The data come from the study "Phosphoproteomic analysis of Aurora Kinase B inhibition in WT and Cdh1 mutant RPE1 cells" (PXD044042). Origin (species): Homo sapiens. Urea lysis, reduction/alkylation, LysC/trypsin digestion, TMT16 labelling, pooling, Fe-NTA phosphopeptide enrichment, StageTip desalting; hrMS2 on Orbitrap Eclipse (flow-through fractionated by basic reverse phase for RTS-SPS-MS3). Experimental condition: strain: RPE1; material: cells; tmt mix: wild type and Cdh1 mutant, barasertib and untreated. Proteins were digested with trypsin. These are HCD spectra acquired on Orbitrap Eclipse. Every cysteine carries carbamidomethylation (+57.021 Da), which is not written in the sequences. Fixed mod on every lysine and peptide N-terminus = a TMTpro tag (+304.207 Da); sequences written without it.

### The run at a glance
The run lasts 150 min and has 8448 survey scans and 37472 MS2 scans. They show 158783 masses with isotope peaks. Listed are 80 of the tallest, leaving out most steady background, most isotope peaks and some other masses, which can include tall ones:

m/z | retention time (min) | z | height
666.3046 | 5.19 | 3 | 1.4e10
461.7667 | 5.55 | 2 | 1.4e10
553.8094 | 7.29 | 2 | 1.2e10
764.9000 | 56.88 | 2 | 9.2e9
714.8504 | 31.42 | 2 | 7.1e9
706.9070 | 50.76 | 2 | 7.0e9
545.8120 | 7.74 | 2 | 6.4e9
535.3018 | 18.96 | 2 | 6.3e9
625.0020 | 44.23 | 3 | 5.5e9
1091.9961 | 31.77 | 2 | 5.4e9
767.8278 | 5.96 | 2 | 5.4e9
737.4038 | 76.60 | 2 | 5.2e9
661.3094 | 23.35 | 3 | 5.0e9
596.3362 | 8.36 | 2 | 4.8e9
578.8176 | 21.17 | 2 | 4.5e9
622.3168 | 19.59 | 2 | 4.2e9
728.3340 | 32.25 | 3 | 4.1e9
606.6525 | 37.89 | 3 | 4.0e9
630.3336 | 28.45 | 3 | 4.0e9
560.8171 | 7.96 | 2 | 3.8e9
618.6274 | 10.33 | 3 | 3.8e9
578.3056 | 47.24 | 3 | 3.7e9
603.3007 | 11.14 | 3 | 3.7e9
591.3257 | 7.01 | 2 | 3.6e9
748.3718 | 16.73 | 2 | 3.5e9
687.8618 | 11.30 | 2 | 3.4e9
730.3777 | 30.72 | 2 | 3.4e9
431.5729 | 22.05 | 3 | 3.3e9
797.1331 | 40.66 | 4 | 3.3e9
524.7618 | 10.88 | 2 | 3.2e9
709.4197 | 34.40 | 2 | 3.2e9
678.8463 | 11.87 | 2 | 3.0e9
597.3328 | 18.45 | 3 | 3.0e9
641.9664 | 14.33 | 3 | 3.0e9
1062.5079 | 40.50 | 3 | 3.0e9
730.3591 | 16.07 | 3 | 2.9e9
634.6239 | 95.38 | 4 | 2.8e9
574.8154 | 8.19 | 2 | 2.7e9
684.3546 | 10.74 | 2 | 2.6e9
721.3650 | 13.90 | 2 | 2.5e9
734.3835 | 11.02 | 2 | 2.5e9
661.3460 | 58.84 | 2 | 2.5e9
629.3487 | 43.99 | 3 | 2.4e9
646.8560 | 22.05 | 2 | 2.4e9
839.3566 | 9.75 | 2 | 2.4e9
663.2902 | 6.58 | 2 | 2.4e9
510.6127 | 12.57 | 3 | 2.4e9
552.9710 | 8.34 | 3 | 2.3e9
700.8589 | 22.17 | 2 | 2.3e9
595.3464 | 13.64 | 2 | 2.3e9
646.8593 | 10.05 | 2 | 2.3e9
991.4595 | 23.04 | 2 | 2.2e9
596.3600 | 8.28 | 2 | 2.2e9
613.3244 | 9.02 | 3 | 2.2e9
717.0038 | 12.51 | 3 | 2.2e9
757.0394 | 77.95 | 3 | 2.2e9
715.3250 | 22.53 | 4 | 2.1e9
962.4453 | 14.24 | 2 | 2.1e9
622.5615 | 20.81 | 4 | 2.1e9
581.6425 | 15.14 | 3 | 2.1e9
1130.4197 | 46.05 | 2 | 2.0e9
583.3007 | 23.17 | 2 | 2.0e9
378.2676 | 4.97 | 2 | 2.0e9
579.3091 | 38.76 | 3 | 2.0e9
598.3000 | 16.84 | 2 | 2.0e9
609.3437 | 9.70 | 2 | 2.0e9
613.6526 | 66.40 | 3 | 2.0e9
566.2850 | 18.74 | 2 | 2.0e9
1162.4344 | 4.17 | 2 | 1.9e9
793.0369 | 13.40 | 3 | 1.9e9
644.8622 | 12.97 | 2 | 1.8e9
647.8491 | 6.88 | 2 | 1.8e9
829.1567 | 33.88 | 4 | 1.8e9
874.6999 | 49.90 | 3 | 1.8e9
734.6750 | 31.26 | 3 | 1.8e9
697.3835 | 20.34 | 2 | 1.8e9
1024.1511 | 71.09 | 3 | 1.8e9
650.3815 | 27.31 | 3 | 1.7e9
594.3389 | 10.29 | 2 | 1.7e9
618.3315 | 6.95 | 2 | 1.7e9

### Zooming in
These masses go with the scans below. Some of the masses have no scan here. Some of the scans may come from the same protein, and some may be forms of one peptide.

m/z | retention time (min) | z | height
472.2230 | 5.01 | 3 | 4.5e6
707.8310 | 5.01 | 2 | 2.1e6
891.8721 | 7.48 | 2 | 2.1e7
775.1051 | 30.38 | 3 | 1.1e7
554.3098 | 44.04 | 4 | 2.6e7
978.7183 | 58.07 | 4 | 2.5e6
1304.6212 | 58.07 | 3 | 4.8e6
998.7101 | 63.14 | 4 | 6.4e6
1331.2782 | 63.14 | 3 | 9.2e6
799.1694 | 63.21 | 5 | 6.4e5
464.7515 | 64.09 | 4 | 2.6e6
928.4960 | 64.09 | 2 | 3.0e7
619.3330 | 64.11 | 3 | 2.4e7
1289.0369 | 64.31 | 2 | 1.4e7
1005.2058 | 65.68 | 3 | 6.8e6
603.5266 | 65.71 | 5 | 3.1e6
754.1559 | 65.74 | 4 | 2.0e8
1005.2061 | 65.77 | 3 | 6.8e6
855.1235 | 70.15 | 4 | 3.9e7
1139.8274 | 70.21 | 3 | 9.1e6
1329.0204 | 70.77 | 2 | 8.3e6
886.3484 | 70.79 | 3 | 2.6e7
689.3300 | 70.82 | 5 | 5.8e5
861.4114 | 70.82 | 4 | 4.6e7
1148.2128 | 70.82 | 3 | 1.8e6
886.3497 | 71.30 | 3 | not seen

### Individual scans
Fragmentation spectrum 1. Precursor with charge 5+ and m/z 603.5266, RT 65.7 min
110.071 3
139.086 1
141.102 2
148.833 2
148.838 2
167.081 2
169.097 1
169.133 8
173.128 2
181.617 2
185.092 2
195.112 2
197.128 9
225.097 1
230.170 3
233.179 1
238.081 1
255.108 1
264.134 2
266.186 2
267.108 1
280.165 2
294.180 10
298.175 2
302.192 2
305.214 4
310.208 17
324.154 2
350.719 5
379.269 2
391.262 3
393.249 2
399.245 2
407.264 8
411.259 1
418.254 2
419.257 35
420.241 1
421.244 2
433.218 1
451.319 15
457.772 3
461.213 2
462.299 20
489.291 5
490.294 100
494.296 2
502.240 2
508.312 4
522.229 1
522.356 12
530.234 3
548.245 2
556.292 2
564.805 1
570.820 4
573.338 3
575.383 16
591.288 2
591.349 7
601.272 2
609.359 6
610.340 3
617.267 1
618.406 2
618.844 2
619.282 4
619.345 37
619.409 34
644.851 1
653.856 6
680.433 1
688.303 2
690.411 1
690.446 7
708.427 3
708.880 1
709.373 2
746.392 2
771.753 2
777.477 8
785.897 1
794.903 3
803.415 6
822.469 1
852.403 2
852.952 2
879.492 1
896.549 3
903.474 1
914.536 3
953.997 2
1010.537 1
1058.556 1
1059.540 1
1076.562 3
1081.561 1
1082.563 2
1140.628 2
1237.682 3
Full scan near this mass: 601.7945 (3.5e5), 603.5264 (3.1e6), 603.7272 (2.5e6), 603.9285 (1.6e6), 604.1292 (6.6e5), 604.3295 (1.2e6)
Fragment annotation: y1 = 451.319, y2 = 522.356, y3 = 619.409, y3²⁺ = 310.208, y4 = 690.446, y5 = 777.477, y6 = 914.536, y6²⁺ = 457.772, y8 = 1140.628, y8²⁺ = 570.820, y9 = 1237.682, y9²⁺ = 619.345, y13²⁺ = 852.403, b1 = 419.257, b2 = 490.294, b6 = 896.549, y9-H2O²⁺ = 610.340, y10-H3PO4²⁺ = 653.856, y12-H3PO4²⁺ = 746.392, y13-H3PO4²⁺ = 803.415, y14-H3PO4²⁺ = 852.952, y15-H3PO4²⁺ = 903.474, y16-H3PO4²⁺ = 953.997, y17-H3PO4²⁺ = 1010.537, a1 = 391.262, a2 = 462.299, a3 = 575.383, internal-AP-CO = 141.102, internal-AP = 169.097, internal-PV-CO = 169.133, internal-PP = 195.112, internal-PV = 197.128, internal-HS = 225.097, internal-EH = 267.108, internal-PPV = 294.180, internal-PPE = 324.154, internal-LPPV = 407.264, internal-PVLT = 411.259, internal-PPEH = 461.213, internal-PPVLT = 508.312, internal-PEHSA = 522.229, internal-PPEHS = 548.245, internal-PPVLTT = 609.359, internal-PPEHSA = 619.282, imm H = 110.071, intact tag = 305.214
Top hit: NALPPVLTTVNGQS(ph)PPEHSAPAK
Confidence in the match: 0.99
Could also be: -

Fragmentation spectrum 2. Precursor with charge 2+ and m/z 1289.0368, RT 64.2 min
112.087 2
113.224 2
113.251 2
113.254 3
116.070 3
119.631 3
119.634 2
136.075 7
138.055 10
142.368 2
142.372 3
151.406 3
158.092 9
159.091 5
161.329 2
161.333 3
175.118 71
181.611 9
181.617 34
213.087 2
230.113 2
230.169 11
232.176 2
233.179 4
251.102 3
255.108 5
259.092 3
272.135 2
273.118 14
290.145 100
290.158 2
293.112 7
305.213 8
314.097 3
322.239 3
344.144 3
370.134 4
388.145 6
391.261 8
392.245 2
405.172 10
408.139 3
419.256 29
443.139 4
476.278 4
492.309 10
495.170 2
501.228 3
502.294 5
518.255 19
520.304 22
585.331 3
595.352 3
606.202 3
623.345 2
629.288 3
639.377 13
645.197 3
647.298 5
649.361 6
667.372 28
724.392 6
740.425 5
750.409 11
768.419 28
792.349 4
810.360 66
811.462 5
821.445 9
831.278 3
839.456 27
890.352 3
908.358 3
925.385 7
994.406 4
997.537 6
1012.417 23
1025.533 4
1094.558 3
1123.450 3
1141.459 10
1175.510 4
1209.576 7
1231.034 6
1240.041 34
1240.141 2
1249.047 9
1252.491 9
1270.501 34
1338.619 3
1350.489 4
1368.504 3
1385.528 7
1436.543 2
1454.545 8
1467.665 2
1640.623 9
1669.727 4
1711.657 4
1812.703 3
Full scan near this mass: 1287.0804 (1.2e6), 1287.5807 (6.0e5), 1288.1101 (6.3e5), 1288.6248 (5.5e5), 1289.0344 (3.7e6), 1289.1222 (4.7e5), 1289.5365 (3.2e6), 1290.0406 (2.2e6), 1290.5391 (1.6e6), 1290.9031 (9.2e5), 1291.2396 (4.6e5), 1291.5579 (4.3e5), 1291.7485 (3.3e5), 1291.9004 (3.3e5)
Fragment annotation: y1 = 175.118, y2 = 290.145, y3 = 405.172, y4 = 518.255, y5 = 647.298, y6 = 810.360, y7 = 925.385, y8 = 1012.417, y9 = 1141.459, y10 = 1270.501, y11 = 1385.528, b1 = 419.256, b2 = 520.304, b3 = 667.372, b4 = 768.419, b5 = 839.456, b6 = 1025.533, y1-NH3 = 158.092, y2-H2O = 272.135, y2-NH3 = 273.118, y3-NH3 = 388.145, y4-NH3 = 501.228, y5-H2O = 629.288, y6-H2O = 792.349, y7-NH3 = 908.358, y8-H2O = 994.406, y9-H2O = 1123.450, y10-H2O = 1252.491, y11-NH3 = 1368.504, y12-H3PO4 = 1454.545, y13-H3PO4 = 1640.623, y14-H3PO4 = 1711.657, y15-H3PO4 = 1812.703, b2-H2O = 502.294, b3-H2O = 649.361, b4-H2O = 750.409, b5-H2O = 821.445, b7-H3PO4 = 1094.558, b7-NH3 = 1175.510, b8-H3PO4 = 1209.576, b9-H3PO4 = 1338.619, b10-H3PO4 = 1467.665, b12-H3PO4 = 1669.727, a1 = 391.261, a2 = 492.309, a3 = 639.377, a4 = 740.425, a5 = 811.462, a6 = 997.537, p-H3PO4²⁺ = 1240.041, internal-EE = 259.092, internal-YE = 293.112, internal-IDD = 344.144, internal-DYE = 408.139, internal-ESDY = 495.170, imm R-NH3 = 112.087, imm Y = 136.075, imm W = 159.091, intact tag = 305.213
Top hit: NTFTAWS(ph)DEESDYEIDDR
Confidence in the match: 0.99
Could also be: -

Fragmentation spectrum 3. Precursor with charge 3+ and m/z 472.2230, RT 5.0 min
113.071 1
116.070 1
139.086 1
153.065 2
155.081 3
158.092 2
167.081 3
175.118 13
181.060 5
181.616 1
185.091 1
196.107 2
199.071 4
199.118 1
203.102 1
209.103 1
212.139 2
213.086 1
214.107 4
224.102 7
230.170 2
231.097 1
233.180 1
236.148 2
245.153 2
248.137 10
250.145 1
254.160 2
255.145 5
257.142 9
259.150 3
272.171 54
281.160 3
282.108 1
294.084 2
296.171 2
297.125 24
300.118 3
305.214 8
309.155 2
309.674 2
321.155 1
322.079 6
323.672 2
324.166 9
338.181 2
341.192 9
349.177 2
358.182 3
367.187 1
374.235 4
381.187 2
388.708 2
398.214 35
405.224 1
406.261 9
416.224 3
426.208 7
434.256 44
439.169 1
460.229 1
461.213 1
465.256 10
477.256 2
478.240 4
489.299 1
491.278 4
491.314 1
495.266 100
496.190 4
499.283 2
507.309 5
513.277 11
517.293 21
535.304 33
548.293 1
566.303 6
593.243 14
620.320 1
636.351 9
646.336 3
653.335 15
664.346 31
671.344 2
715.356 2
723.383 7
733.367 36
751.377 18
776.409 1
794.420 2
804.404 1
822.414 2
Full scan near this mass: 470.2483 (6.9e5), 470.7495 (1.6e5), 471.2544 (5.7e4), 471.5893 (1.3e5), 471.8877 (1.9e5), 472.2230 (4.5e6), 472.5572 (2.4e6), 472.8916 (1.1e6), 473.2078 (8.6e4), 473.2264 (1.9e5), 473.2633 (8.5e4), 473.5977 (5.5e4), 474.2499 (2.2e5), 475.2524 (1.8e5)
Fragment annotation: y1 = 175.118, y2 = 272.171, y3 = 439.169, y4 = 496.190, y5 = 593.243, y5²⁺ = 297.125, b1 = 434.256, b2 = 535.304, b3 = 664.346, b4 = 751.377, b5 = 822.414, y1-NH3 = 158.092, y2-H2O = 254.160, y2-NH3 = 255.145, y3-H3PO4 = 341.192, y4-H3PO4 = 398.214, y5-H3PO4 = 495.266, y5-H3PO4²⁺ = 248.137, y6-H3PO4 = 566.303, y7-H3PO4 = 653.335, b2-H2O = 517.293, b3-H2O = 646.336, b4-H2O = 733.367, b5-H2O = 804.404, a1 = 406.261, a2 = 507.309, a3 = 636.351, a4 = 723.383, a5 = 794.420, internal-PG = 155.081, internal-TE-CO = 203.102, internal-TE-H2O = 213.086, internal-TE = 231.097, internal-PGS(ph) = 322.079, intact tag = 305.214
Top hit: ETESAPGS(ph)PR
Confidence in the match: 0.99
Could also be: -

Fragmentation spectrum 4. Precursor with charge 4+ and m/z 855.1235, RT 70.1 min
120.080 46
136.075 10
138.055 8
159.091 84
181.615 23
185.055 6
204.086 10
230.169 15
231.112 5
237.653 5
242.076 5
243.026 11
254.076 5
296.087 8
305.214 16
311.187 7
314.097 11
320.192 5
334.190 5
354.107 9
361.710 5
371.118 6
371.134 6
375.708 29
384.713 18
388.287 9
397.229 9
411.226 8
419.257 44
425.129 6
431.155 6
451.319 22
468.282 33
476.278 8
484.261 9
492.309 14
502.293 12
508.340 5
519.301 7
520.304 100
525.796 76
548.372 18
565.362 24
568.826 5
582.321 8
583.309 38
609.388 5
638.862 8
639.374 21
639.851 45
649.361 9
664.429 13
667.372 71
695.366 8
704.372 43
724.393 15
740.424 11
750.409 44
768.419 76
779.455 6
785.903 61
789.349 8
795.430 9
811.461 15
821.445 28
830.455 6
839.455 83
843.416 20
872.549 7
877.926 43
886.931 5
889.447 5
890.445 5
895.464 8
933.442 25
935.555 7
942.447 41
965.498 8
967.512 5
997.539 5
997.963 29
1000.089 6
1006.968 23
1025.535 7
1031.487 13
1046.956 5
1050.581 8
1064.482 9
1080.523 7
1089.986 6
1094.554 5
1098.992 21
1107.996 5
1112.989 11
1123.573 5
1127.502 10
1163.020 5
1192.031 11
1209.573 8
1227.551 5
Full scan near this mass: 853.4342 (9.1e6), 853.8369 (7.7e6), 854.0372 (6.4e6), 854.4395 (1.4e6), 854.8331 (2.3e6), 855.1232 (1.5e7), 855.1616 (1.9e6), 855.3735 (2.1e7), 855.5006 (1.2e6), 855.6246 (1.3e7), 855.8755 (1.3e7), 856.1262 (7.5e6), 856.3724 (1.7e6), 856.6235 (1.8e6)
Compared with scan 2, this peptide measures about 840.41 Da heavier. Recurring here: scan 2's b1, b2, b3, b4, b5 and b6.
Fragment annotation: y1 = 451.319, y2 = 565.362, y3 = 664.429, y4 = 779.455, y5 = 935.555, y5²⁺ = 468.282, y6 = 1050.581, y6²⁺ = 525.796, y7²⁺ = 583.309, y8²⁺ = 639.851, y9²⁺ = 704.372, y10²⁺ = 785.903, y11²⁺ = 843.416, b1 = 419.257, b2 = 520.304, b3 = 667.372, b4 = 768.419, b5 = 839.455, b6 = 1025.535, y9-H2O²⁺ = 695.366, y12-H3PO4²⁺ = 877.926, y13-H3PO4²⁺ = 942.447, y14-H3PO4²⁺ = 1006.968, y14-H2O²⁺ = 1046.956, y15-H3PO4²⁺ = 1064.482, b2-H2O = 502.293, b3-H2O = 649.361, b4-H2O = 750.409, b5-H2O = 821.445, b7-H3PO4 = 1094.554, b8-H3PO4 = 1209.573, a2 = 492.309, a3 = 639.374, a4 = 740.424, a5 = 811.461, a6 = 997.539, imm F = 120.080, imm Y = 136.075, imm W = 159.091, intact tag = 305.214
Top hit: NTFTAWS(ph)DEES(ph)DYEIDDRDVNK
Confidence in the match: 0.99
Could also be: -

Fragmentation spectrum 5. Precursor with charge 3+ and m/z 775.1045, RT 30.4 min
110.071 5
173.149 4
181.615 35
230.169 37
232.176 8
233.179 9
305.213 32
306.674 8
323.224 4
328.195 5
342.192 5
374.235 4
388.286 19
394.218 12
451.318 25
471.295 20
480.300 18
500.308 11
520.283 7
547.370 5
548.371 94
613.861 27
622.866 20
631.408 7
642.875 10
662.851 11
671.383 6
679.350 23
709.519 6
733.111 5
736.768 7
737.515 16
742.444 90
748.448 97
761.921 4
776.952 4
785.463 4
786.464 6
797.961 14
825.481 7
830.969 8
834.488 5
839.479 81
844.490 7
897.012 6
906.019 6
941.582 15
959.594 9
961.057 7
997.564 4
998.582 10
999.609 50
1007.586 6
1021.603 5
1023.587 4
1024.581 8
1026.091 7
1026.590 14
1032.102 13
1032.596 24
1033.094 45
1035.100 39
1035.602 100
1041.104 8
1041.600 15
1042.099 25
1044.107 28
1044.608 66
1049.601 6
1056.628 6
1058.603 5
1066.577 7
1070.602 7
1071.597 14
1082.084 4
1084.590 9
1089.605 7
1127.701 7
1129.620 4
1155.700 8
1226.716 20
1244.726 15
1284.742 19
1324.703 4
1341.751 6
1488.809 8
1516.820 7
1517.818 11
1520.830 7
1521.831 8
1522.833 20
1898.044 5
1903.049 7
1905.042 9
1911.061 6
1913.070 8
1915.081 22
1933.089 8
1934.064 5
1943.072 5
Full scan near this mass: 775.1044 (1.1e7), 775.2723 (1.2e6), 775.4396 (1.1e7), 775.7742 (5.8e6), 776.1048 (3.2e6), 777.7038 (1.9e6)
Fragment annotation: y1 = 451.318, y2 = 548.371, y6²⁺ = 520.283, y9 = 1324.703, y9²⁺ = 662.851, b1 = 737.515, b3 = 999.609, b3²⁺ = 500.308, b4 = 1056.628, b5 = 1155.700, b6 = 1284.742, b6²⁺ = 642.875, b7 = 1341.751, b7²⁺ = 671.383, b9²⁺ = 797.961, y3-H3PO4 = 631.408, y6-H3PO4 = 941.582, y6-H3PO4²⁺ = 471.295, y9-H3PO4 = 1226.716, y9-H3PO4²⁺ = 613.861, y11-H3PO4 = 1488.809, b10-H3PO4²⁺ = 839.479, a1 = 709.519, a5 = 1127.701, p-H3PO4³⁺ = 742.444, intact tag = 305.213
Top hit: KFDGVEGPRT(ph)PK
Confidence in the match: 0.99
Could also be: -

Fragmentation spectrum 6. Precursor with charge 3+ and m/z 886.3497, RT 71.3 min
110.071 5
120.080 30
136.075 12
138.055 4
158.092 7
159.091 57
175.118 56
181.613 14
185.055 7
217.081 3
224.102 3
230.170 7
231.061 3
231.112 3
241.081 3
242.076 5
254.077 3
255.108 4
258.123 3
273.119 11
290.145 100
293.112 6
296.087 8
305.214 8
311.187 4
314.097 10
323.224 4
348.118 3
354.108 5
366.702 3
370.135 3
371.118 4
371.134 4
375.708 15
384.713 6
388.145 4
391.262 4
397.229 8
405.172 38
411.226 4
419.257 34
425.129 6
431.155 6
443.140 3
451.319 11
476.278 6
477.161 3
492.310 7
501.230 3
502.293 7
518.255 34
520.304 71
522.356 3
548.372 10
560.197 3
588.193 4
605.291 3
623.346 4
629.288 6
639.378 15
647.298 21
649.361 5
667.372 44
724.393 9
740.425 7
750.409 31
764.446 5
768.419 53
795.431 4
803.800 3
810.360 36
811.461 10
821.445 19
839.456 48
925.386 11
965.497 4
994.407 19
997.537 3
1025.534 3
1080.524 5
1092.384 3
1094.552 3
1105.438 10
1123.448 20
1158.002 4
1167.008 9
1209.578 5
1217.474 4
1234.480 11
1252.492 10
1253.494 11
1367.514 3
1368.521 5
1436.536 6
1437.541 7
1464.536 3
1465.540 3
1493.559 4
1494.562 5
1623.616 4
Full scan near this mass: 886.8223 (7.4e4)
Relative to scan 2, the neutral mass is about 79.97 Da heavier. Shared peaks include scan 2's b6, y1, y2, y3, y4, y5, y6 and y7. Shifted by that mass: that scan's y8 to 1092.384.
Fragment annotation: y1 = 175.118, y2 = 290.145, y3 = 405.172, y4 = 518.255, y5 = 647.298, y6 = 810.360, y7 = 925.386, y8 = 1092.384, b1 = 419.257, b2 = 520.304, b3 = 667.372, b4 = 768.419, b5 = 839.456, b6 = 1025.534, y1-NH3 = 158.092, y2-NH3 = 273.119, y3-NH3 = 388.145, y4-NH3 = 501.230, y5-H2O = 629.288, y8-H3PO4 = 994.407, y9-H3PO4 = 1123.448, y10-H3PO4 = 1252.492, y11-H3PO4 = 1367.514, b2-H2O = 502.293, b3-H2O = 649.361, b4-H2O = 750.409, b5-H2O = 821.445, b7-H3PO4 = 1094.552, b8-H3PO4 = 1209.578, a1 = 391.262, a2 = 492.310, a3 = 639.378, a4 = 740.425, a5 = 811.461, a6 = 997.537, internal-DD = 231.061, internal-AW = 258.123, internal-YE = 293.112, imm F = 120.080, imm Y = 136.075, imm W = 159.091, intact tag = 305.214, y10-H3PO4+i = 1253.494
Top hit: NTFTAWS(ph)DEES(ph)DYEIDDR
Confidence in the match: 0.99
Could also be: -

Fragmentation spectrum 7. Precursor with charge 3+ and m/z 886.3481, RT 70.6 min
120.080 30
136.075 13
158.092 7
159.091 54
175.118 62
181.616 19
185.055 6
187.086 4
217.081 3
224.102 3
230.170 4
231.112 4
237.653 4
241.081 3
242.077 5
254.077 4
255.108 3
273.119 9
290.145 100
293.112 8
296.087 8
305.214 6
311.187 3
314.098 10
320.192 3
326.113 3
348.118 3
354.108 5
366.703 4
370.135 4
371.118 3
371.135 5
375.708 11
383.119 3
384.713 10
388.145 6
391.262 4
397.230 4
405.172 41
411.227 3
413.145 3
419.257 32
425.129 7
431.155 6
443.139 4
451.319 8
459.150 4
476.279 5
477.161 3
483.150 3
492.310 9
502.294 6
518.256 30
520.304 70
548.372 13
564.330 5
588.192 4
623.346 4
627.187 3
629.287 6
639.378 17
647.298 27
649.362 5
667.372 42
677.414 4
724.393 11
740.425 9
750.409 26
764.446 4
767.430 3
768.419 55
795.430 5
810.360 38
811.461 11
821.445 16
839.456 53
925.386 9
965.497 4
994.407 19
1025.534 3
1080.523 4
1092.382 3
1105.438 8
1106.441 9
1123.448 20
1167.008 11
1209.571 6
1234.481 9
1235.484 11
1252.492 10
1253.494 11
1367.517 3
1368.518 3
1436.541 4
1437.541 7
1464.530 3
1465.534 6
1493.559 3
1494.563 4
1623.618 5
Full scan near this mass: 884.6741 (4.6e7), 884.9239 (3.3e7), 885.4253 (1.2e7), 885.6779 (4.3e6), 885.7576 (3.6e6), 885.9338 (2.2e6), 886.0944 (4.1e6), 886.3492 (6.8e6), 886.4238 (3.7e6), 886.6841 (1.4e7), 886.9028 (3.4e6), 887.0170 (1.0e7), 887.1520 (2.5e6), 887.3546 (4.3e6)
Same precursor as scan 6. Shared peaks include that scan's y1, y2, y3, y4, y5, y6, y7 and y8.
Fragment annotation: y1 = 175.118, y2 = 290.145, y3 = 405.172, y4 = 518.256, y5 = 647.298, y6 = 810.360, y7 = 925.386, y8 = 1092.382, b1 = 419.257, b2 = 520.304, b3 = 667.372, b4 = 768.419, b5 = 839.456, b6 = 1025.534, y1-NH3 = 158.092, y2-NH3 = 273.119, y3-NH3 = 388.145, y5-H2O = 629.287, y8-H3PO4 = 994.407, y9-H3PO4 = 1123.448, y10-H3PO4 = 1252.492, y11-H3PO4 = 1367.517, b2-H2O = 502.294, b3-H2O = 649.362, b4-H2O = 750.409, b5-H2O = 821.445, a1 = 391.262, a2 = 492.310, a3 = 639.378, a4 = 740.425, a5 = 811.461, internal-YE = 293.112, imm F = 120.080, imm Y = 136.075, imm W = 159.091, intact tag = 305.214, y10-H3PO4+i = 1253.494, y11-H3PO4+i = 1368.518
Top hit: NTFTAWS(ph)DEES(ph)DYEIDDR
Confidence in the match: 0.99
Could also be: -

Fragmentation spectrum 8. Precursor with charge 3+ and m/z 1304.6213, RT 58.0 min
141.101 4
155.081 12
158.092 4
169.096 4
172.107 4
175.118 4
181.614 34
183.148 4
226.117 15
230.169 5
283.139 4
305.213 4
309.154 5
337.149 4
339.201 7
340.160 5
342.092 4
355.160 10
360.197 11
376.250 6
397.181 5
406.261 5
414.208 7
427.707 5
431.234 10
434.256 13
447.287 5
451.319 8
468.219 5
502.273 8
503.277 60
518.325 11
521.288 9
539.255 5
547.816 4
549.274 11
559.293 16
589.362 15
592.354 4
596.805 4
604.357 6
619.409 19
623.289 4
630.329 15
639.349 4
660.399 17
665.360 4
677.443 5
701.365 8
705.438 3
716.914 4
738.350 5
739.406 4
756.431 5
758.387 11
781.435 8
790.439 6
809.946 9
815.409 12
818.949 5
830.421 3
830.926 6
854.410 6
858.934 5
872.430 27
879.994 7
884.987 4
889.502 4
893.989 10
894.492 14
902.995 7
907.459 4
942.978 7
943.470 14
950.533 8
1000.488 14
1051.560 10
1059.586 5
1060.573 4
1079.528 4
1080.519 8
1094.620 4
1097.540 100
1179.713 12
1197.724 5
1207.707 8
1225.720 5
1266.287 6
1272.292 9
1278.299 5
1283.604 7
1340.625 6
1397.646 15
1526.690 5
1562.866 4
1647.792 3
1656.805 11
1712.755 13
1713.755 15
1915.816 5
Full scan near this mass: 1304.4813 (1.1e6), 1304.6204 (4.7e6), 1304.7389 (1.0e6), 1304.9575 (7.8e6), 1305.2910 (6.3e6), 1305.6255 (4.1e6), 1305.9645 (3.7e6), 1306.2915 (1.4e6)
Fragment annotation: y1 = 175.118, y4 = 360.197, y5 = 431.234, y6 = 502.273, y7 = 559.293, y8 = 630.329, y9 = 701.365, y10 = 758.387, y11 = 815.409, y12 = 872.430, y13 = 943.470, y14 = 1000.488, y15 = 1097.540, y15²⁺ = 549.274, y17 = 1283.604, y18 = 1340.625, y19 = 1397.646, y20 = 1526.690, y22 = 1712.755, b1 = 434.256, b4 = 854.410, b4²⁺ = 427.707, b7²⁺ = 596.805, b12²⁺ = 830.421, b13²⁺ = 858.934, b14²⁺ = 907.459, b15²⁺ = 942.978, y1-NH3 = 158.092, y5-NH3 = 414.208, y15-NH3 = 1080.519, y38-NH3²⁺ = 1647.792, b2-H3PO4 = 503.277, b4-H3PO4 = 756.431, b7-H3PO4 = 1094.620, b7-H3PO4²⁺ = 547.816, b8-H3PO4 = 1207.707, b8-H3PO4²⁺ = 604.357, b11-H3PO4²⁺ = 716.914, b12-H3PO4²⁺ = 781.435, b13-H3PO4²⁺ = 809.946, b15-H3PO4²⁺ = 893.989, b16-H3PO4²⁺ = 950.533, b18-H3PO4²⁺ = 1051.560, b34-H3PO4²⁺ = 1656.805, a1 = 406.261, internal-PA-CO = 141.101, internal-PG = 155.081, internal-PA = 169.096, internal-PGA = 226.117, internal-PGAG = 283.139, internal-PLQ = 339.201, internal-PGAGG = 340.160, internal-PGAE = 355.160, internal-PGAGGG = 397.181, internal-PRPLQ = 592.354, internal-PRPLQL = 705.438, intact tag = 305.213, b12²⁺+i = 830.926, b15-H3PO4²⁺+i = 894.492, y22+i = 1713.755
Top hit: ES(ph)PRPLQLPGAEGPAISDGEEGGGEPGAGGGAAGAAGAGR
Confidence in the match: 0.99
Could also be: -

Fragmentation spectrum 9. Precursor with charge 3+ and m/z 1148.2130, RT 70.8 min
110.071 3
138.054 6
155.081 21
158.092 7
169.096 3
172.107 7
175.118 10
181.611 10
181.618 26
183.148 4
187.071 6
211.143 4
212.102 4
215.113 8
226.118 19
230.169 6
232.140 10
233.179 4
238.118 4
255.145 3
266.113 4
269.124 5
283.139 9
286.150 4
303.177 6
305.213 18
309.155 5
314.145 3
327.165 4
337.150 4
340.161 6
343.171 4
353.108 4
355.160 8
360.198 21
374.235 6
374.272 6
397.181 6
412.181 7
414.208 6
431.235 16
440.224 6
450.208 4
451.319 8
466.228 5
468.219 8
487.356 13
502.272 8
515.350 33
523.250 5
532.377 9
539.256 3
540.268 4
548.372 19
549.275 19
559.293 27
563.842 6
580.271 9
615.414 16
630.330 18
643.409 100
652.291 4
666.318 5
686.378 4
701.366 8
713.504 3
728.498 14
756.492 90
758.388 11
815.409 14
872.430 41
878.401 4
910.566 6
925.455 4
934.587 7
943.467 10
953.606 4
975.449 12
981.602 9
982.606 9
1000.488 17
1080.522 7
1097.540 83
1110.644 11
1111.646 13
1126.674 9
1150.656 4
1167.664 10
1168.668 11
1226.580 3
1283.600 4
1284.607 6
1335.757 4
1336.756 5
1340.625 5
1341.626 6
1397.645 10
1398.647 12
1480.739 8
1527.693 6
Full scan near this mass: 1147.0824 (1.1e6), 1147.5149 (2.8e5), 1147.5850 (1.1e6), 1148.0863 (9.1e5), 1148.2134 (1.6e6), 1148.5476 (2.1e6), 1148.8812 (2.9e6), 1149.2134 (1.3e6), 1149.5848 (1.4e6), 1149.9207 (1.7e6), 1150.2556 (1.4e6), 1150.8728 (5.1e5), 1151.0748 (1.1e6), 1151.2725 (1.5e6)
Compared with scan 8, the neutral mass is about 469.22 Da lighter. The peaks in common include scan 8's y12, y13, y14, y15, y15²⁺, y17, y18 and y19.
Fragment annotation: y1 = 175.118, y2 = 232.140, y3 = 303.177, y4 = 360.198, y5 = 431.235, y6 = 502.272, y7 = 559.293, y8 = 630.330, y9 = 701.366, y10 = 758.388, y11 = 815.409, y12 = 872.430, y13 = 943.467, y14 = 1000.488, y15 = 1097.540, y15²⁺ = 549.275, y16 = 1226.580, y17 = 1283.600, y18 = 1340.625, y19 = 1397.645, b2 = 515.350, b3 = 643.409, b4 = 756.492, b6 = 910.566, b7 = 981.602, b8 = 1110.644, b9 = 1167.664, b11 = 1335.757, y1-NH3 = 158.092, y2-NH3 = 215.113, y3-NH3 = 286.150, y4-NH3 = 343.171, y5-NH3 = 414.208, y15-NH3 = 1080.522, a1 = 374.272, a2 = 487.356, a3 = 615.414, a4 = 728.498, a7 = 953.606, internal-PG = 155.081, internal-PA = 169.096, internal-LP-CO = 183.148, internal-EG = 187.071, internal-LP = 211.143, internal-PGA = 226.118, internal-PGAG = 283.139, internal-PGAGG = 340.161, internal-PGAE = 355.160, internal-PGAGGG = 397.181, internal-PGAEG = 412.181, intact tag = 305.213, b7+i = 982.606, b8+i = 1111.646, b9+i = 1168.668, y17+i = 1284.607, b11+i = 1336.756, y18+i = 1341.626, y19+i = 1398.647
Top hit: PLQLPGAEGPAIS(ph)DGEEGGGEPGAGGGAAGAAGAGR
Confidence in the match: 0.99
Could also be: -

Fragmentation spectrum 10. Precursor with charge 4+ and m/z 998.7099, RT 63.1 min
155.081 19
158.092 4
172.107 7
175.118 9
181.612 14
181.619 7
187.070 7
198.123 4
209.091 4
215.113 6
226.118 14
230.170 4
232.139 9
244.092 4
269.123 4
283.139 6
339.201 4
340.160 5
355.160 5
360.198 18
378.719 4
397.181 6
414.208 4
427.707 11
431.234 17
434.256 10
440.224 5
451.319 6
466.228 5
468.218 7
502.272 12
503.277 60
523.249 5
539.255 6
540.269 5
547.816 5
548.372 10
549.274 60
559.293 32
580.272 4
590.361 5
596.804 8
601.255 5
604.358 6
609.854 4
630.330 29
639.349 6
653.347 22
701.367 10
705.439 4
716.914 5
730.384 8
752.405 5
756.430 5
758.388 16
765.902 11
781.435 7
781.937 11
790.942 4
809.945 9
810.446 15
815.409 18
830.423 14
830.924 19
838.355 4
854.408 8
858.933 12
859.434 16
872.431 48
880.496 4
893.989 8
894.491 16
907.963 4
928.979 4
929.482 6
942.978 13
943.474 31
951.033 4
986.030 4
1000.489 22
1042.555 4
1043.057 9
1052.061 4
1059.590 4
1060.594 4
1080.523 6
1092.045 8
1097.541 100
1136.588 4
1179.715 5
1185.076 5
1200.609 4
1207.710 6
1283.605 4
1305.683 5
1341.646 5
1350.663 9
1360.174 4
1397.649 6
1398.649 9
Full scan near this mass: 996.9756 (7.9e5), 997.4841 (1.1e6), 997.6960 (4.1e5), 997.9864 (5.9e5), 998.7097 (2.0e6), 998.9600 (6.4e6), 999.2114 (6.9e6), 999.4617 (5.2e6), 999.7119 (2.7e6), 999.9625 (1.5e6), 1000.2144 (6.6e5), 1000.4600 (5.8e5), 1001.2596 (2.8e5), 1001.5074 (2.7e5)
Relative to scan 8, this peptide measures about 79.97 Da heavier. Recurring here: scan 8's y11, y12, y13, y14, y15, y15²⁺, y17 and y19.
Fragment annotation: y1 = 175.118, y2 = 232.139, y4 = 360.198, y5 = 431.234, y6 = 502.272, y7 = 559.293, y8 = 630.330, y9 = 701.367, y10 = 758.388, y11 = 815.409, y12 = 872.431, y13 = 943.474, y14 = 1000.489, y15 = 1097.541, y15²⁺ = 549.274, y17 = 1283.605, y19 = 1397.649, b1 = 434.256, b2 = 601.255, b4 = 854.408, b4²⁺ = 427.707, b7²⁺ = 596.804, b8 = 1305.683, b8²⁺ = 653.347, b10²⁺ = 730.384, b11²⁺ = 765.902, b12²⁺ = 830.423, b13²⁺ = 858.933, b15²⁺ = 942.978, y1-NH3 = 158.092, y2-NH3 = 215.113, y5-NH3 = 414.208, y15-NH3 = 1080.523, b2-H3PO4 = 503.277, b4-H3PO4 = 756.430, b4-H3PO4²⁺ = 378.719, b7-H3PO4²⁺ = 547.816, b8-H3PO4 = 1207.710, b8-H3PO4²⁺ = 604.358, b11-H3PO4²⁺ = 716.914, b12-H3PO4²⁺ = 781.435, b13-H3PO4²⁺ = 809.945, b15-H3PO4²⁺ = 893.989, internal-PG = 155.081, internal-EG = 187.070, internal-PGA = 226.118, internal-EGG = 244.092, internal-PGAG = 283.139, internal-PLQ = 339.201, internal-PGAGG = 340.160, internal-PGAE = 355.160, internal-PGAGGG = 397.181, internal-PRPLQL = 705.439, b12-H3PO4²⁺+i = 781.937, b13-H3PO4²⁺+i = 810.446, b12²⁺+i = 830.924, b13²⁺+i = 859.434, b15-H3PO4²⁺+i = 894.491, y19+i = 1398.649
Top hit: ES(ph)PRPLQLPGAEGPAIS(ph)DGEEGGGEPGAGGGAAGAAGAGR
Confidence in the match: 0.99
Could also be: -

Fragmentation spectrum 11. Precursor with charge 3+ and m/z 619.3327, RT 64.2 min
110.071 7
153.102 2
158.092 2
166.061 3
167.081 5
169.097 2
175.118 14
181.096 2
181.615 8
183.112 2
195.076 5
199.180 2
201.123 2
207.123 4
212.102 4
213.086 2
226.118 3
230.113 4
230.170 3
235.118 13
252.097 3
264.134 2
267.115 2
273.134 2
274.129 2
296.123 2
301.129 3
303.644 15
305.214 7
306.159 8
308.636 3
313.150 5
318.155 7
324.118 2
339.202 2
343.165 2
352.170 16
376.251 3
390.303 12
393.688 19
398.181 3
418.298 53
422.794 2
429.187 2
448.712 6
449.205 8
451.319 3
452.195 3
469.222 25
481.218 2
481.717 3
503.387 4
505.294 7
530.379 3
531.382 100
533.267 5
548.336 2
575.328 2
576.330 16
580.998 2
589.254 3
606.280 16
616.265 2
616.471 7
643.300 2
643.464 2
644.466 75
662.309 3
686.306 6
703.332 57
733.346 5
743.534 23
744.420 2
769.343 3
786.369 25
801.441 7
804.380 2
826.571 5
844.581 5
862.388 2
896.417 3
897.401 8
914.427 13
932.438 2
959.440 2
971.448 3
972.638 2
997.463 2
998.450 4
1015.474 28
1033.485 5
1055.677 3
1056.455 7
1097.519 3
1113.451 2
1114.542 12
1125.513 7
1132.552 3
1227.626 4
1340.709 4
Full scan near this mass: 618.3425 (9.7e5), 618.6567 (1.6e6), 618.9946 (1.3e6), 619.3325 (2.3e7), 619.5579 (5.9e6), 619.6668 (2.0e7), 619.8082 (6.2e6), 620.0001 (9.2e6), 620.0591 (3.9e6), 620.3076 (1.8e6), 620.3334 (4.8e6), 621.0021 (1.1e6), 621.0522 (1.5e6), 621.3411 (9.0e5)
Fragment annotation: y1 = 175.118, y2 = 306.159, y3 = 469.222, y4 = 606.280, y4²⁺ = 303.644, y5 = 703.332, y5²⁺ = 352.170, y8 = 1113.451, b1 = 418.298, b2 = 531.382, b3 = 644.466, b4 = 743.534, b5 = 844.581, b6 = 972.638, y1-NH3 = 158.092, y3-NH3 = 452.195, y4-NH3 = 589.254, y5-NH3 = 686.306, y6-H3PO4 = 786.369, y6-H3PO4²⁺ = 393.688, y7-H3PO4 = 914.427, y8-H3PO4 = 1015.474, y9-H3PO4 = 1114.542, y10-H3PO4 = 1227.626, y11-H3PO4 = 1340.709, b5-H2O = 826.571, b7-H3PO4 = 1055.677, a1 = 390.303, a2 = 503.387, a3 = 616.471, internal-VT-H2O = 183.112, internal-VT = 201.123, internal-PH-CO = 207.123, internal-TQ-H2O = 212.102, internal-TQ = 230.113, internal-PH = 235.118, internal-HY-CO = 273.134, internal-HY = 301.129, internal-PHY = 398.181, imm H = 110.071, intact tag = 305.214
Top hit: ILIVTQT(ph)PHYMR
Confidence in the match: 0.99
Could also be: -

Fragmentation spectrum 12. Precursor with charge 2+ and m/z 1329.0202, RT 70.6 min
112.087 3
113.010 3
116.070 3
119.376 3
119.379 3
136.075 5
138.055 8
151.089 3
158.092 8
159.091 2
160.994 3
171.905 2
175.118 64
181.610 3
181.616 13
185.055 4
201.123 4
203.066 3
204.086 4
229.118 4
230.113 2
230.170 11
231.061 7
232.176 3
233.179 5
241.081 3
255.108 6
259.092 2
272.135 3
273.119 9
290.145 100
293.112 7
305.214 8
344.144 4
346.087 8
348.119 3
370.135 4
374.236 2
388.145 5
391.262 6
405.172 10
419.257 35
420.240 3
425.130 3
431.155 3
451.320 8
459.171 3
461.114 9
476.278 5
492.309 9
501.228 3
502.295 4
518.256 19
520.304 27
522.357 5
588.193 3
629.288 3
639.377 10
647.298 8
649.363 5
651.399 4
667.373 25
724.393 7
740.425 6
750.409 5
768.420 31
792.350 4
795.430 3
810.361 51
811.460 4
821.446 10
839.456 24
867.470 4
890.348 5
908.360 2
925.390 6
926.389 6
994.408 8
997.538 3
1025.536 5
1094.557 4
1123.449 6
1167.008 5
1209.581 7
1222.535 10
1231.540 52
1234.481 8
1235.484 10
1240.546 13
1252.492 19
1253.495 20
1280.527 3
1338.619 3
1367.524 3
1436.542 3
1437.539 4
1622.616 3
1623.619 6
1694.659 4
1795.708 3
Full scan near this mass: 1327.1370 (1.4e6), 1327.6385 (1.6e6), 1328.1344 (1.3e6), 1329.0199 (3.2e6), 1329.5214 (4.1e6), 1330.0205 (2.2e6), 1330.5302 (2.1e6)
Same neutral mass as scan 6, in a different charge state. Recurring here: scan 6's b6, y1, y2, y3, y4, y5, y6 and y7.
Fragment annotation: y1 = 175.118, y2 = 290.145, y3 = 405.172, y4 = 518.256, y5 = 647.298, y6 = 810.361, y7 = 925.390, b1 = 419.257, b2 = 520.304, b3 = 667.373, b4 = 768.420, b5 = 839.456, b6 = 1025.536, y1-NH3 = 158.092, y2-H2O = 272.135, y2-NH3 = 273.119, y3-NH3 = 388.145, y4-NH3 = 501.228, y5-H2O = 629.288, y6-H2O = 792.350, y7-NH3 = 908.360, y8-H3PO4 = 994.408, y9-H3PO4 = 1123.449, y10-H3PO4 = 1252.492, y11-H3PO4 = 1367.524, b2-H2O = 502.295, b3-H2O = 649.363, b4-H2O = 750.409, b5-H2O = 821.446, b7-H3PO4 = 1094.557, b8-H3PO4 = 1209.581, b9-H3PO4 = 1338.619, a1 = 391.262, a2 = 492.309, a3 = 639.377, a4 = 740.425, a5 = 811.460, a6 = 997.538, internal-ID-CO = 201.123, internal-DD-CO = 203.066, internal-ID = 229.118, internal-DD = 231.061, internal-EE-H2O = 241.081, internal-EE = 259.092, internal-YE = 293.112, internal-IDD = 344.144, imm R-NH3 = 112.087, imm Y = 136.075, imm W = 159.091, intact tag = 305.214, y7+i = 926.389, y10-H3PO4+i = 1253.495
Top hit: NTFTAWS(ph)DEES(ph)DYEIDDR
Confidence in the match: 0.99
Could also be: -

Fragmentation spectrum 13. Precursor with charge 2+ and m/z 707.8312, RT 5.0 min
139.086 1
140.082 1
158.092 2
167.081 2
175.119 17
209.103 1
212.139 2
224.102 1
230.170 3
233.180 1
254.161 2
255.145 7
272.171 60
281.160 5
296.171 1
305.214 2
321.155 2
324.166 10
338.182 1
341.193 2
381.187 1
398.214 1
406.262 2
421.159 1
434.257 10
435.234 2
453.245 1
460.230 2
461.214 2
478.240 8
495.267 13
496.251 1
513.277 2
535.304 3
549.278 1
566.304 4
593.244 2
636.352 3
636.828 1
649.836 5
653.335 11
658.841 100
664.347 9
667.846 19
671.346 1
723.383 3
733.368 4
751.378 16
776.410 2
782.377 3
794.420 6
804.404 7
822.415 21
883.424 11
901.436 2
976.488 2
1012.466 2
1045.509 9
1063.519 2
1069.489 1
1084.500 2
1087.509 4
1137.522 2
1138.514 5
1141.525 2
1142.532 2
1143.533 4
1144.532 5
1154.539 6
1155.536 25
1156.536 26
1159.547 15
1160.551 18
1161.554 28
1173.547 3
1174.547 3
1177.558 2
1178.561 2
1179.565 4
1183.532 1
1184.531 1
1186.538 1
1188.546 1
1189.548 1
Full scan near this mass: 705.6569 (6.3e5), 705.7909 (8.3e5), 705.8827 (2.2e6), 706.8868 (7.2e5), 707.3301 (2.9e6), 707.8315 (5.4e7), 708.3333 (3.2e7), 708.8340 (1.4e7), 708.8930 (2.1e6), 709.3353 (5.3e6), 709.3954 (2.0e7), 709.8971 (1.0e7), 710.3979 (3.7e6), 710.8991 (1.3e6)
Same neutral mass as scan 3, in a different charge state and at about the same time. Recurring here: scan 3's b1, b2, b3, b4, b5, y1, y2 and y5.
Fragment annotation: y1 = 175.119, y2 = 272.171, y5 = 593.244, b1 = 434.257, b2 = 535.304, b3 = 664.347, b4 = 751.378, b5 = 822.415, b7 = 976.488, y1-NH3 = 158.092, y2-H2O = 254.161, y2-NH3 = 255.145, y3-H3PO4 = 341.193, y3-H2O = 421.159, y4-H3PO4 = 398.214, y5-H3PO4 = 495.267, y6-H3PO4 = 566.304, y7-H3PO4 = 653.335, y8-H3PO4 = 782.377, y9-H3PO4 = 883.424, b4-H2O = 733.368, b5-H2O = 804.404, b8-H3PO4 = 1045.509, a1 = 406.262, a3 = 636.352, a4 = 723.383, a5 = 794.420, p-H3PO4²⁺ = 658.841, intact tag = 305.214
Top hit: ETESAPGS(ph)PR
Confidence in the match: 0.99
Could also be: -

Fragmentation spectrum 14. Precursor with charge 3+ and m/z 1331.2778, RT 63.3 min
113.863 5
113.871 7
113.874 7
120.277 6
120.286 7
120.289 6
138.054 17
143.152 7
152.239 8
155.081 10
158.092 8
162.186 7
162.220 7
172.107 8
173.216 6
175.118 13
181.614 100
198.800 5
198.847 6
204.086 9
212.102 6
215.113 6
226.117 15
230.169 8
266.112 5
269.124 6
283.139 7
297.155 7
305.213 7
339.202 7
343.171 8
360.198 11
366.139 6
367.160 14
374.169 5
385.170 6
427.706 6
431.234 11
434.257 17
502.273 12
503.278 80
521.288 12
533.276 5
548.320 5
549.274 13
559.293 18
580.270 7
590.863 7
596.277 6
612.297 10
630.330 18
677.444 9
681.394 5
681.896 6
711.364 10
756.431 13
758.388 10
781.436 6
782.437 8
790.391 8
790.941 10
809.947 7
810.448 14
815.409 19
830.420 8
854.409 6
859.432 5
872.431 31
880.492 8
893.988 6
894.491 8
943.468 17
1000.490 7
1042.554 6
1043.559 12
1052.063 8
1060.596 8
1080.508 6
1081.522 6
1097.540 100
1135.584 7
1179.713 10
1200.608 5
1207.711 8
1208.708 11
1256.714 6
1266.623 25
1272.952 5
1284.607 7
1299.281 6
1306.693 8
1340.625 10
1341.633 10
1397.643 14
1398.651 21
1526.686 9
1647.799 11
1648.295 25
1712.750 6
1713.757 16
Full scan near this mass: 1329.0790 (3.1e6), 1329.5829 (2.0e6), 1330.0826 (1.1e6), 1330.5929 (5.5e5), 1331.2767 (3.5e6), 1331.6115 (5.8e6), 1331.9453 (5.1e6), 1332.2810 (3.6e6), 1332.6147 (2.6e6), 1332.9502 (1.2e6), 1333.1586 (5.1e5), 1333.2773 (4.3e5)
The same neutral mass as scan 10, at another charge and at about the same time. Recurring here: scan 10's y10, y11, y12, y13, y14, y15, y15²⁺ and y19.
Fragment annotation: y1 = 175.118, y4 = 360.198, y5 = 431.234, y6 = 502.273, y7 = 559.293, y8 = 630.330, y10 = 758.388, y11 = 815.409, y12 = 872.431, y13 = 943.468, y14 = 1000.490, y15 = 1097.540, y15²⁺ = 549.274, y18 = 1340.625, y19 = 1397.643, y20 = 1526.686, y22 = 1712.750, b1 = 434.257, b4 = 854.409, b4²⁺ = 427.706, b12²⁺ = 830.420, y1-NH3 = 158.092, y2-NH3 = 215.113, y4-NH3 = 343.171, y15-NH3 = 1080.508, b2-H3PO4 = 503.278, b4-H3PO4 = 756.431, b8-H3PO4 = 1207.711, b10-H3PO4²⁺ = 681.394, b12-H3PO4²⁺ = 781.436, b13-H3PO4²⁺ = 809.947, b15-H3PO4²⁺ = 893.988, internal-PG = 155.081, internal-PGA = 226.117, internal-PGAG = 283.139, internal-PLQ = 339.202, intact tag = 305.213, b10-H3PO4²⁺+i = 681.896, b15-H3PO4²⁺+i = 894.491, b8-H3PO4+i = 1208.708, y18+i = 1341.633, y19+i = 1398.651
Top hit: ES(ph)PRPLQLPGAEGPAIS(ph)DGEEGGGEPGAGGGAAGAAGAGR
Confidence in the match: 0.99
Could also be: -

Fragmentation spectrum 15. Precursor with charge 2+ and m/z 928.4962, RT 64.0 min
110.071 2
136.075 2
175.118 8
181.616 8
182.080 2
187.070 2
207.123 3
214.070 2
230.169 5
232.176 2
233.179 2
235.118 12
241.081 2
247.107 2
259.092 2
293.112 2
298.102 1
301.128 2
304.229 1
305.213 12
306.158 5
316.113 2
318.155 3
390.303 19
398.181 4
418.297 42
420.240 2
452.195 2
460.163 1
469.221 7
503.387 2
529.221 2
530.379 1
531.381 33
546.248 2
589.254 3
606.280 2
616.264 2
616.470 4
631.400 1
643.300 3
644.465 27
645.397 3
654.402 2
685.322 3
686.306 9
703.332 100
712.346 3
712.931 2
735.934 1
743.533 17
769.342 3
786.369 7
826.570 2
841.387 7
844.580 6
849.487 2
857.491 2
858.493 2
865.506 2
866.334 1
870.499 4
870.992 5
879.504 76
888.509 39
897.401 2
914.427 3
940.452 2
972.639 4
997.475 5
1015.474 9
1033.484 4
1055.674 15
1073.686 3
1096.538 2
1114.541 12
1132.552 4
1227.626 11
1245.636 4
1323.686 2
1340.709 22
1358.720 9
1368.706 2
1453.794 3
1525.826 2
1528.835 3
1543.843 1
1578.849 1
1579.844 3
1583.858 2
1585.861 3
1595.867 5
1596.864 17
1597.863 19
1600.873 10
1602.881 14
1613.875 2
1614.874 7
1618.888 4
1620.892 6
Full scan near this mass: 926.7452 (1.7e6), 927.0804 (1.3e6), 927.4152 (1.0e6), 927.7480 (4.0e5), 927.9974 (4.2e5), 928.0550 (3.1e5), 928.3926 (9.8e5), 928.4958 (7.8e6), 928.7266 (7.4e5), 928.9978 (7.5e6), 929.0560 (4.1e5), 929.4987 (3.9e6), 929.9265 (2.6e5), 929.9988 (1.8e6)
The same neutral mass as scan 11, at another charge and at about the same time. The peaks in common include scan 11's b4, b5, b6, y1, y2, y3, y4 and y5.
Fragment annotation: y1 = 175.118, y2 = 306.158, y3 = 469.221, y4 = 606.280, y5 = 703.332, b1 = 418.297, b2 = 531.381, b3 = 644.465, b4 = 743.533, b5 = 844.580, b6 = 972.639, y3-NH3 = 452.195, y4-NH3 = 589.254, y5-NH3 = 686.306, y6-H3PO4 = 786.369, y6-H2O = 866.334, y7-H3PO4 = 914.427, y8-H3PO4 = 1015.474, y9-H3PO4 = 1114.541, y10-H3PO4 = 1227.626, y11-H3PO4 = 1340.709, b5-H2O = 826.570, b7-H3PO4 = 1055.674, b9-H3PO4²⁺ = 645.397, a1 = 390.303, a2 = 503.387, a3 = 616.470, p-H3PO4²⁺ = 879.504, internal-PH-CO = 207.123, internal-PH = 235.118, internal-HY = 301.128, internal-PHY = 398.181, internal-PHYM = 529.221, imm H = 110.071, imm Y = 136.075, intact tag = 305.213
Top hit: ILIVTQT(ph)PHYMR
Confidence in the match: 0.99
Could also be: -

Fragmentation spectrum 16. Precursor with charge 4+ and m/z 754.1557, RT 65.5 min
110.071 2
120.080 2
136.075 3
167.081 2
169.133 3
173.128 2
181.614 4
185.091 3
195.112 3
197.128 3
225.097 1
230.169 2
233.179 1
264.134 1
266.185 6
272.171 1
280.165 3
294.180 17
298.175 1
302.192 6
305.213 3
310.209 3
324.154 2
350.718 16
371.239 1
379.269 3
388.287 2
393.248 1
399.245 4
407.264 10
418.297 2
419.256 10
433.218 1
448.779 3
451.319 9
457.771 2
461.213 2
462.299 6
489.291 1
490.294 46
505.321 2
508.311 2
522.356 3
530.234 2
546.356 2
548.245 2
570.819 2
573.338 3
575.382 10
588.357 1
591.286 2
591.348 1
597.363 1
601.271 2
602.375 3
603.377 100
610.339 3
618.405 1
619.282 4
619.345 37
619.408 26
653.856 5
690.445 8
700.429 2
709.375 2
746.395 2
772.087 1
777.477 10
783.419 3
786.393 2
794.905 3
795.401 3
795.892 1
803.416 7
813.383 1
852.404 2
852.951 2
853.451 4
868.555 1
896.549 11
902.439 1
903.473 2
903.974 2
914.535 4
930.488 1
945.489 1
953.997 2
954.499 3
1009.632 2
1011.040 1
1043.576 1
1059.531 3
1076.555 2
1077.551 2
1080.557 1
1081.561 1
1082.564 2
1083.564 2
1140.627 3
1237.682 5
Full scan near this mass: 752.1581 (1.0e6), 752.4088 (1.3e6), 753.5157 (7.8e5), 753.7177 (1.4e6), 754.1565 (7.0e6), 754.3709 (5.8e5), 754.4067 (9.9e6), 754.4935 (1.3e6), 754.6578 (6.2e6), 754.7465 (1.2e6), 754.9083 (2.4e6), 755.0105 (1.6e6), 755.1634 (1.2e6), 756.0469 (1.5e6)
Same neutral mass as scan 1, in a different charge state and at about the same time. Shared peaks include that scan's y5, y6, y6²⁺, y8, y8²⁺, y9, y9²⁺ and y13²⁺.
Fragment annotation: y1 = 451.319, y2 = 522.356, y3 = 619.408, y3²⁺ = 310.209, y4 = 690.445, y5 = 777.477, y6 = 914.535, y6²⁺ = 457.771, y7 = 1043.576, y8 = 1140.627, y8²⁺ = 570.819, y9 = 1237.682, y9²⁺ = 619.345, y13²⁺ = 852.404, y17²⁺ = 1059.531, b1 = 419.256, b2 = 490.294, b3 = 603.377, b4 = 700.429, b6 = 896.549, b7 = 1009.632, y9-H2O²⁺ = 610.339, y10-H3PO4²⁺ = 653.856, y12-H3PO4²⁺ = 746.395, y13-H3PO4²⁺ = 803.416, y14-H3PO4²⁺ = 852.951, y15-H3PO4²⁺ = 903.473, y16-H3PO4²⁺ = 953.997, a2 = 462.299, a3 = 575.382, a6 = 868.555, internal-PV-CO = 169.133, internal-PP = 195.112, internal-PV = 197.128, internal-HS = 225.097, internal-PPV = 294.180, internal-PPE = 324.154, internal-LPPV = 407.264, internal-PPEH = 461.213, internal-PPVLT = 508.311, internal-PPEHS = 548.245, internal-PPEHSA = 619.282, imm H = 110.071, intact tag = 305.213, y14-H3PO4²⁺+i = 853.451, y15-H3PO4²⁺+i = 903.974, y16-H3PO4²⁺+i = 954.499
Top hit: NALPPVLTTVNGQS(ph)PPEHSAPAK
Confidence in the match: 0.99
Could also be: -

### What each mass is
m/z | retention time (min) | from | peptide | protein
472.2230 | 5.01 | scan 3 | ETESAPGS(ph)PR | LARP1
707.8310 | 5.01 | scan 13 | ETESAPGS(ph)PR | LARP1
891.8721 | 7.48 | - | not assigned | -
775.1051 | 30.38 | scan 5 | KFDGVEGPRT(ph)PK | LARP1
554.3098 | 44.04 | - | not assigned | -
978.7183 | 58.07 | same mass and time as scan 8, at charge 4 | ES(ph)PRPLQLPGAEGPAISDGEEGGGEPGAGGGAAGAAGAGR | LARP1
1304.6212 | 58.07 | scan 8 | ES(ph)PRPLQLPGAEGPAISDGEEGGGEPGAGGGAAGAAGAGR | LARP1
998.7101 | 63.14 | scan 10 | ES(ph)PRPLQLPGAEGPAIS(ph)DGEEGGGEPGAGGGAAGAAGAGR | LARP1
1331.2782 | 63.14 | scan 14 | ES(ph)PRPLQLPGAEGPAIS(ph)DGEEGGGEPGAGGGAAGAAGAGR | LARP1
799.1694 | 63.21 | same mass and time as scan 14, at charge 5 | ES(ph)PRPLQLPGAEGPAIS(ph)DGEEGGGEPGAGGGAAGAAGAGR | LARP1
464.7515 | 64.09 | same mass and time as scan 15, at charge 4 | ILIVTQT(ph)PHYMR | LARP1
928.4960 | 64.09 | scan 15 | ILIVTQT(ph)PHYMR | LARP1
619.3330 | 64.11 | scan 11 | ILIVTQT(ph)PHYMR | LARP1
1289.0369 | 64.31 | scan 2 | NTFTAWS(ph)DEESDYEIDDR | LARP1
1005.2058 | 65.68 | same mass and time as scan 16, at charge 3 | NALPPVLTTVNGQS(ph)PPEHSAPAK | LARP1
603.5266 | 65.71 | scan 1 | NALPPVLTTVNGQS(ph)PPEHSAPAK | LARP1
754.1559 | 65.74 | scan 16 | NALPPVLTTVNGQS(ph)PPEHSAPAK | LARP1
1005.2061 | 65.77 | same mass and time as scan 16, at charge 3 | NALPPVLTTVNGQS(ph)PPEHSAPAK | LARP1
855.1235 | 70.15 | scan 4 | NTFTAWS(ph)DEES(ph)DYEIDDRDVNK | LARP1
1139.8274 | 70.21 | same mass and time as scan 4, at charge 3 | NTFTAWS(ph)DEES(ph)DYEIDDRDVNK | LARP1
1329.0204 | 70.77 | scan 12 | NTFTAWS(ph)DEES(ph)DYEIDDR | LARP1
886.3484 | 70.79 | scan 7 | NTFTAWS(ph)DEES(ph)DYEIDDR | LARP1
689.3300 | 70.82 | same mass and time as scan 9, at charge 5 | PLQLPGAEGPAIS(ph)DGEEGGGEPGAGGGAAGAAGAGR | LARP1
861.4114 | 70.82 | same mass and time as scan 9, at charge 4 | PLQLPGAEGPAIS(ph)DGEEGGGEPGAGGGAAGAAGAGR | LARP1
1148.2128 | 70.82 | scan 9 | PLQLPGAEGPAIS(ph)DGEEGGGEPGAGGGAAGAAGAGR | LARP1
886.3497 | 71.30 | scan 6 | NTFTAWS(ph)DEES(ph)DYEIDDR | LARP1

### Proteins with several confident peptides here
- Scans 1, 2, 3, 4, 5, 6, 7, 8, 9, 10, 11, 12, 13, 14, 15 and 16: 8 peptides of La-related protein 1 (LARP1, Q6PKG0). These scans cover residues 74-113, 130-152, 367-378, 514-523 and 621-654 of its 1096 residues.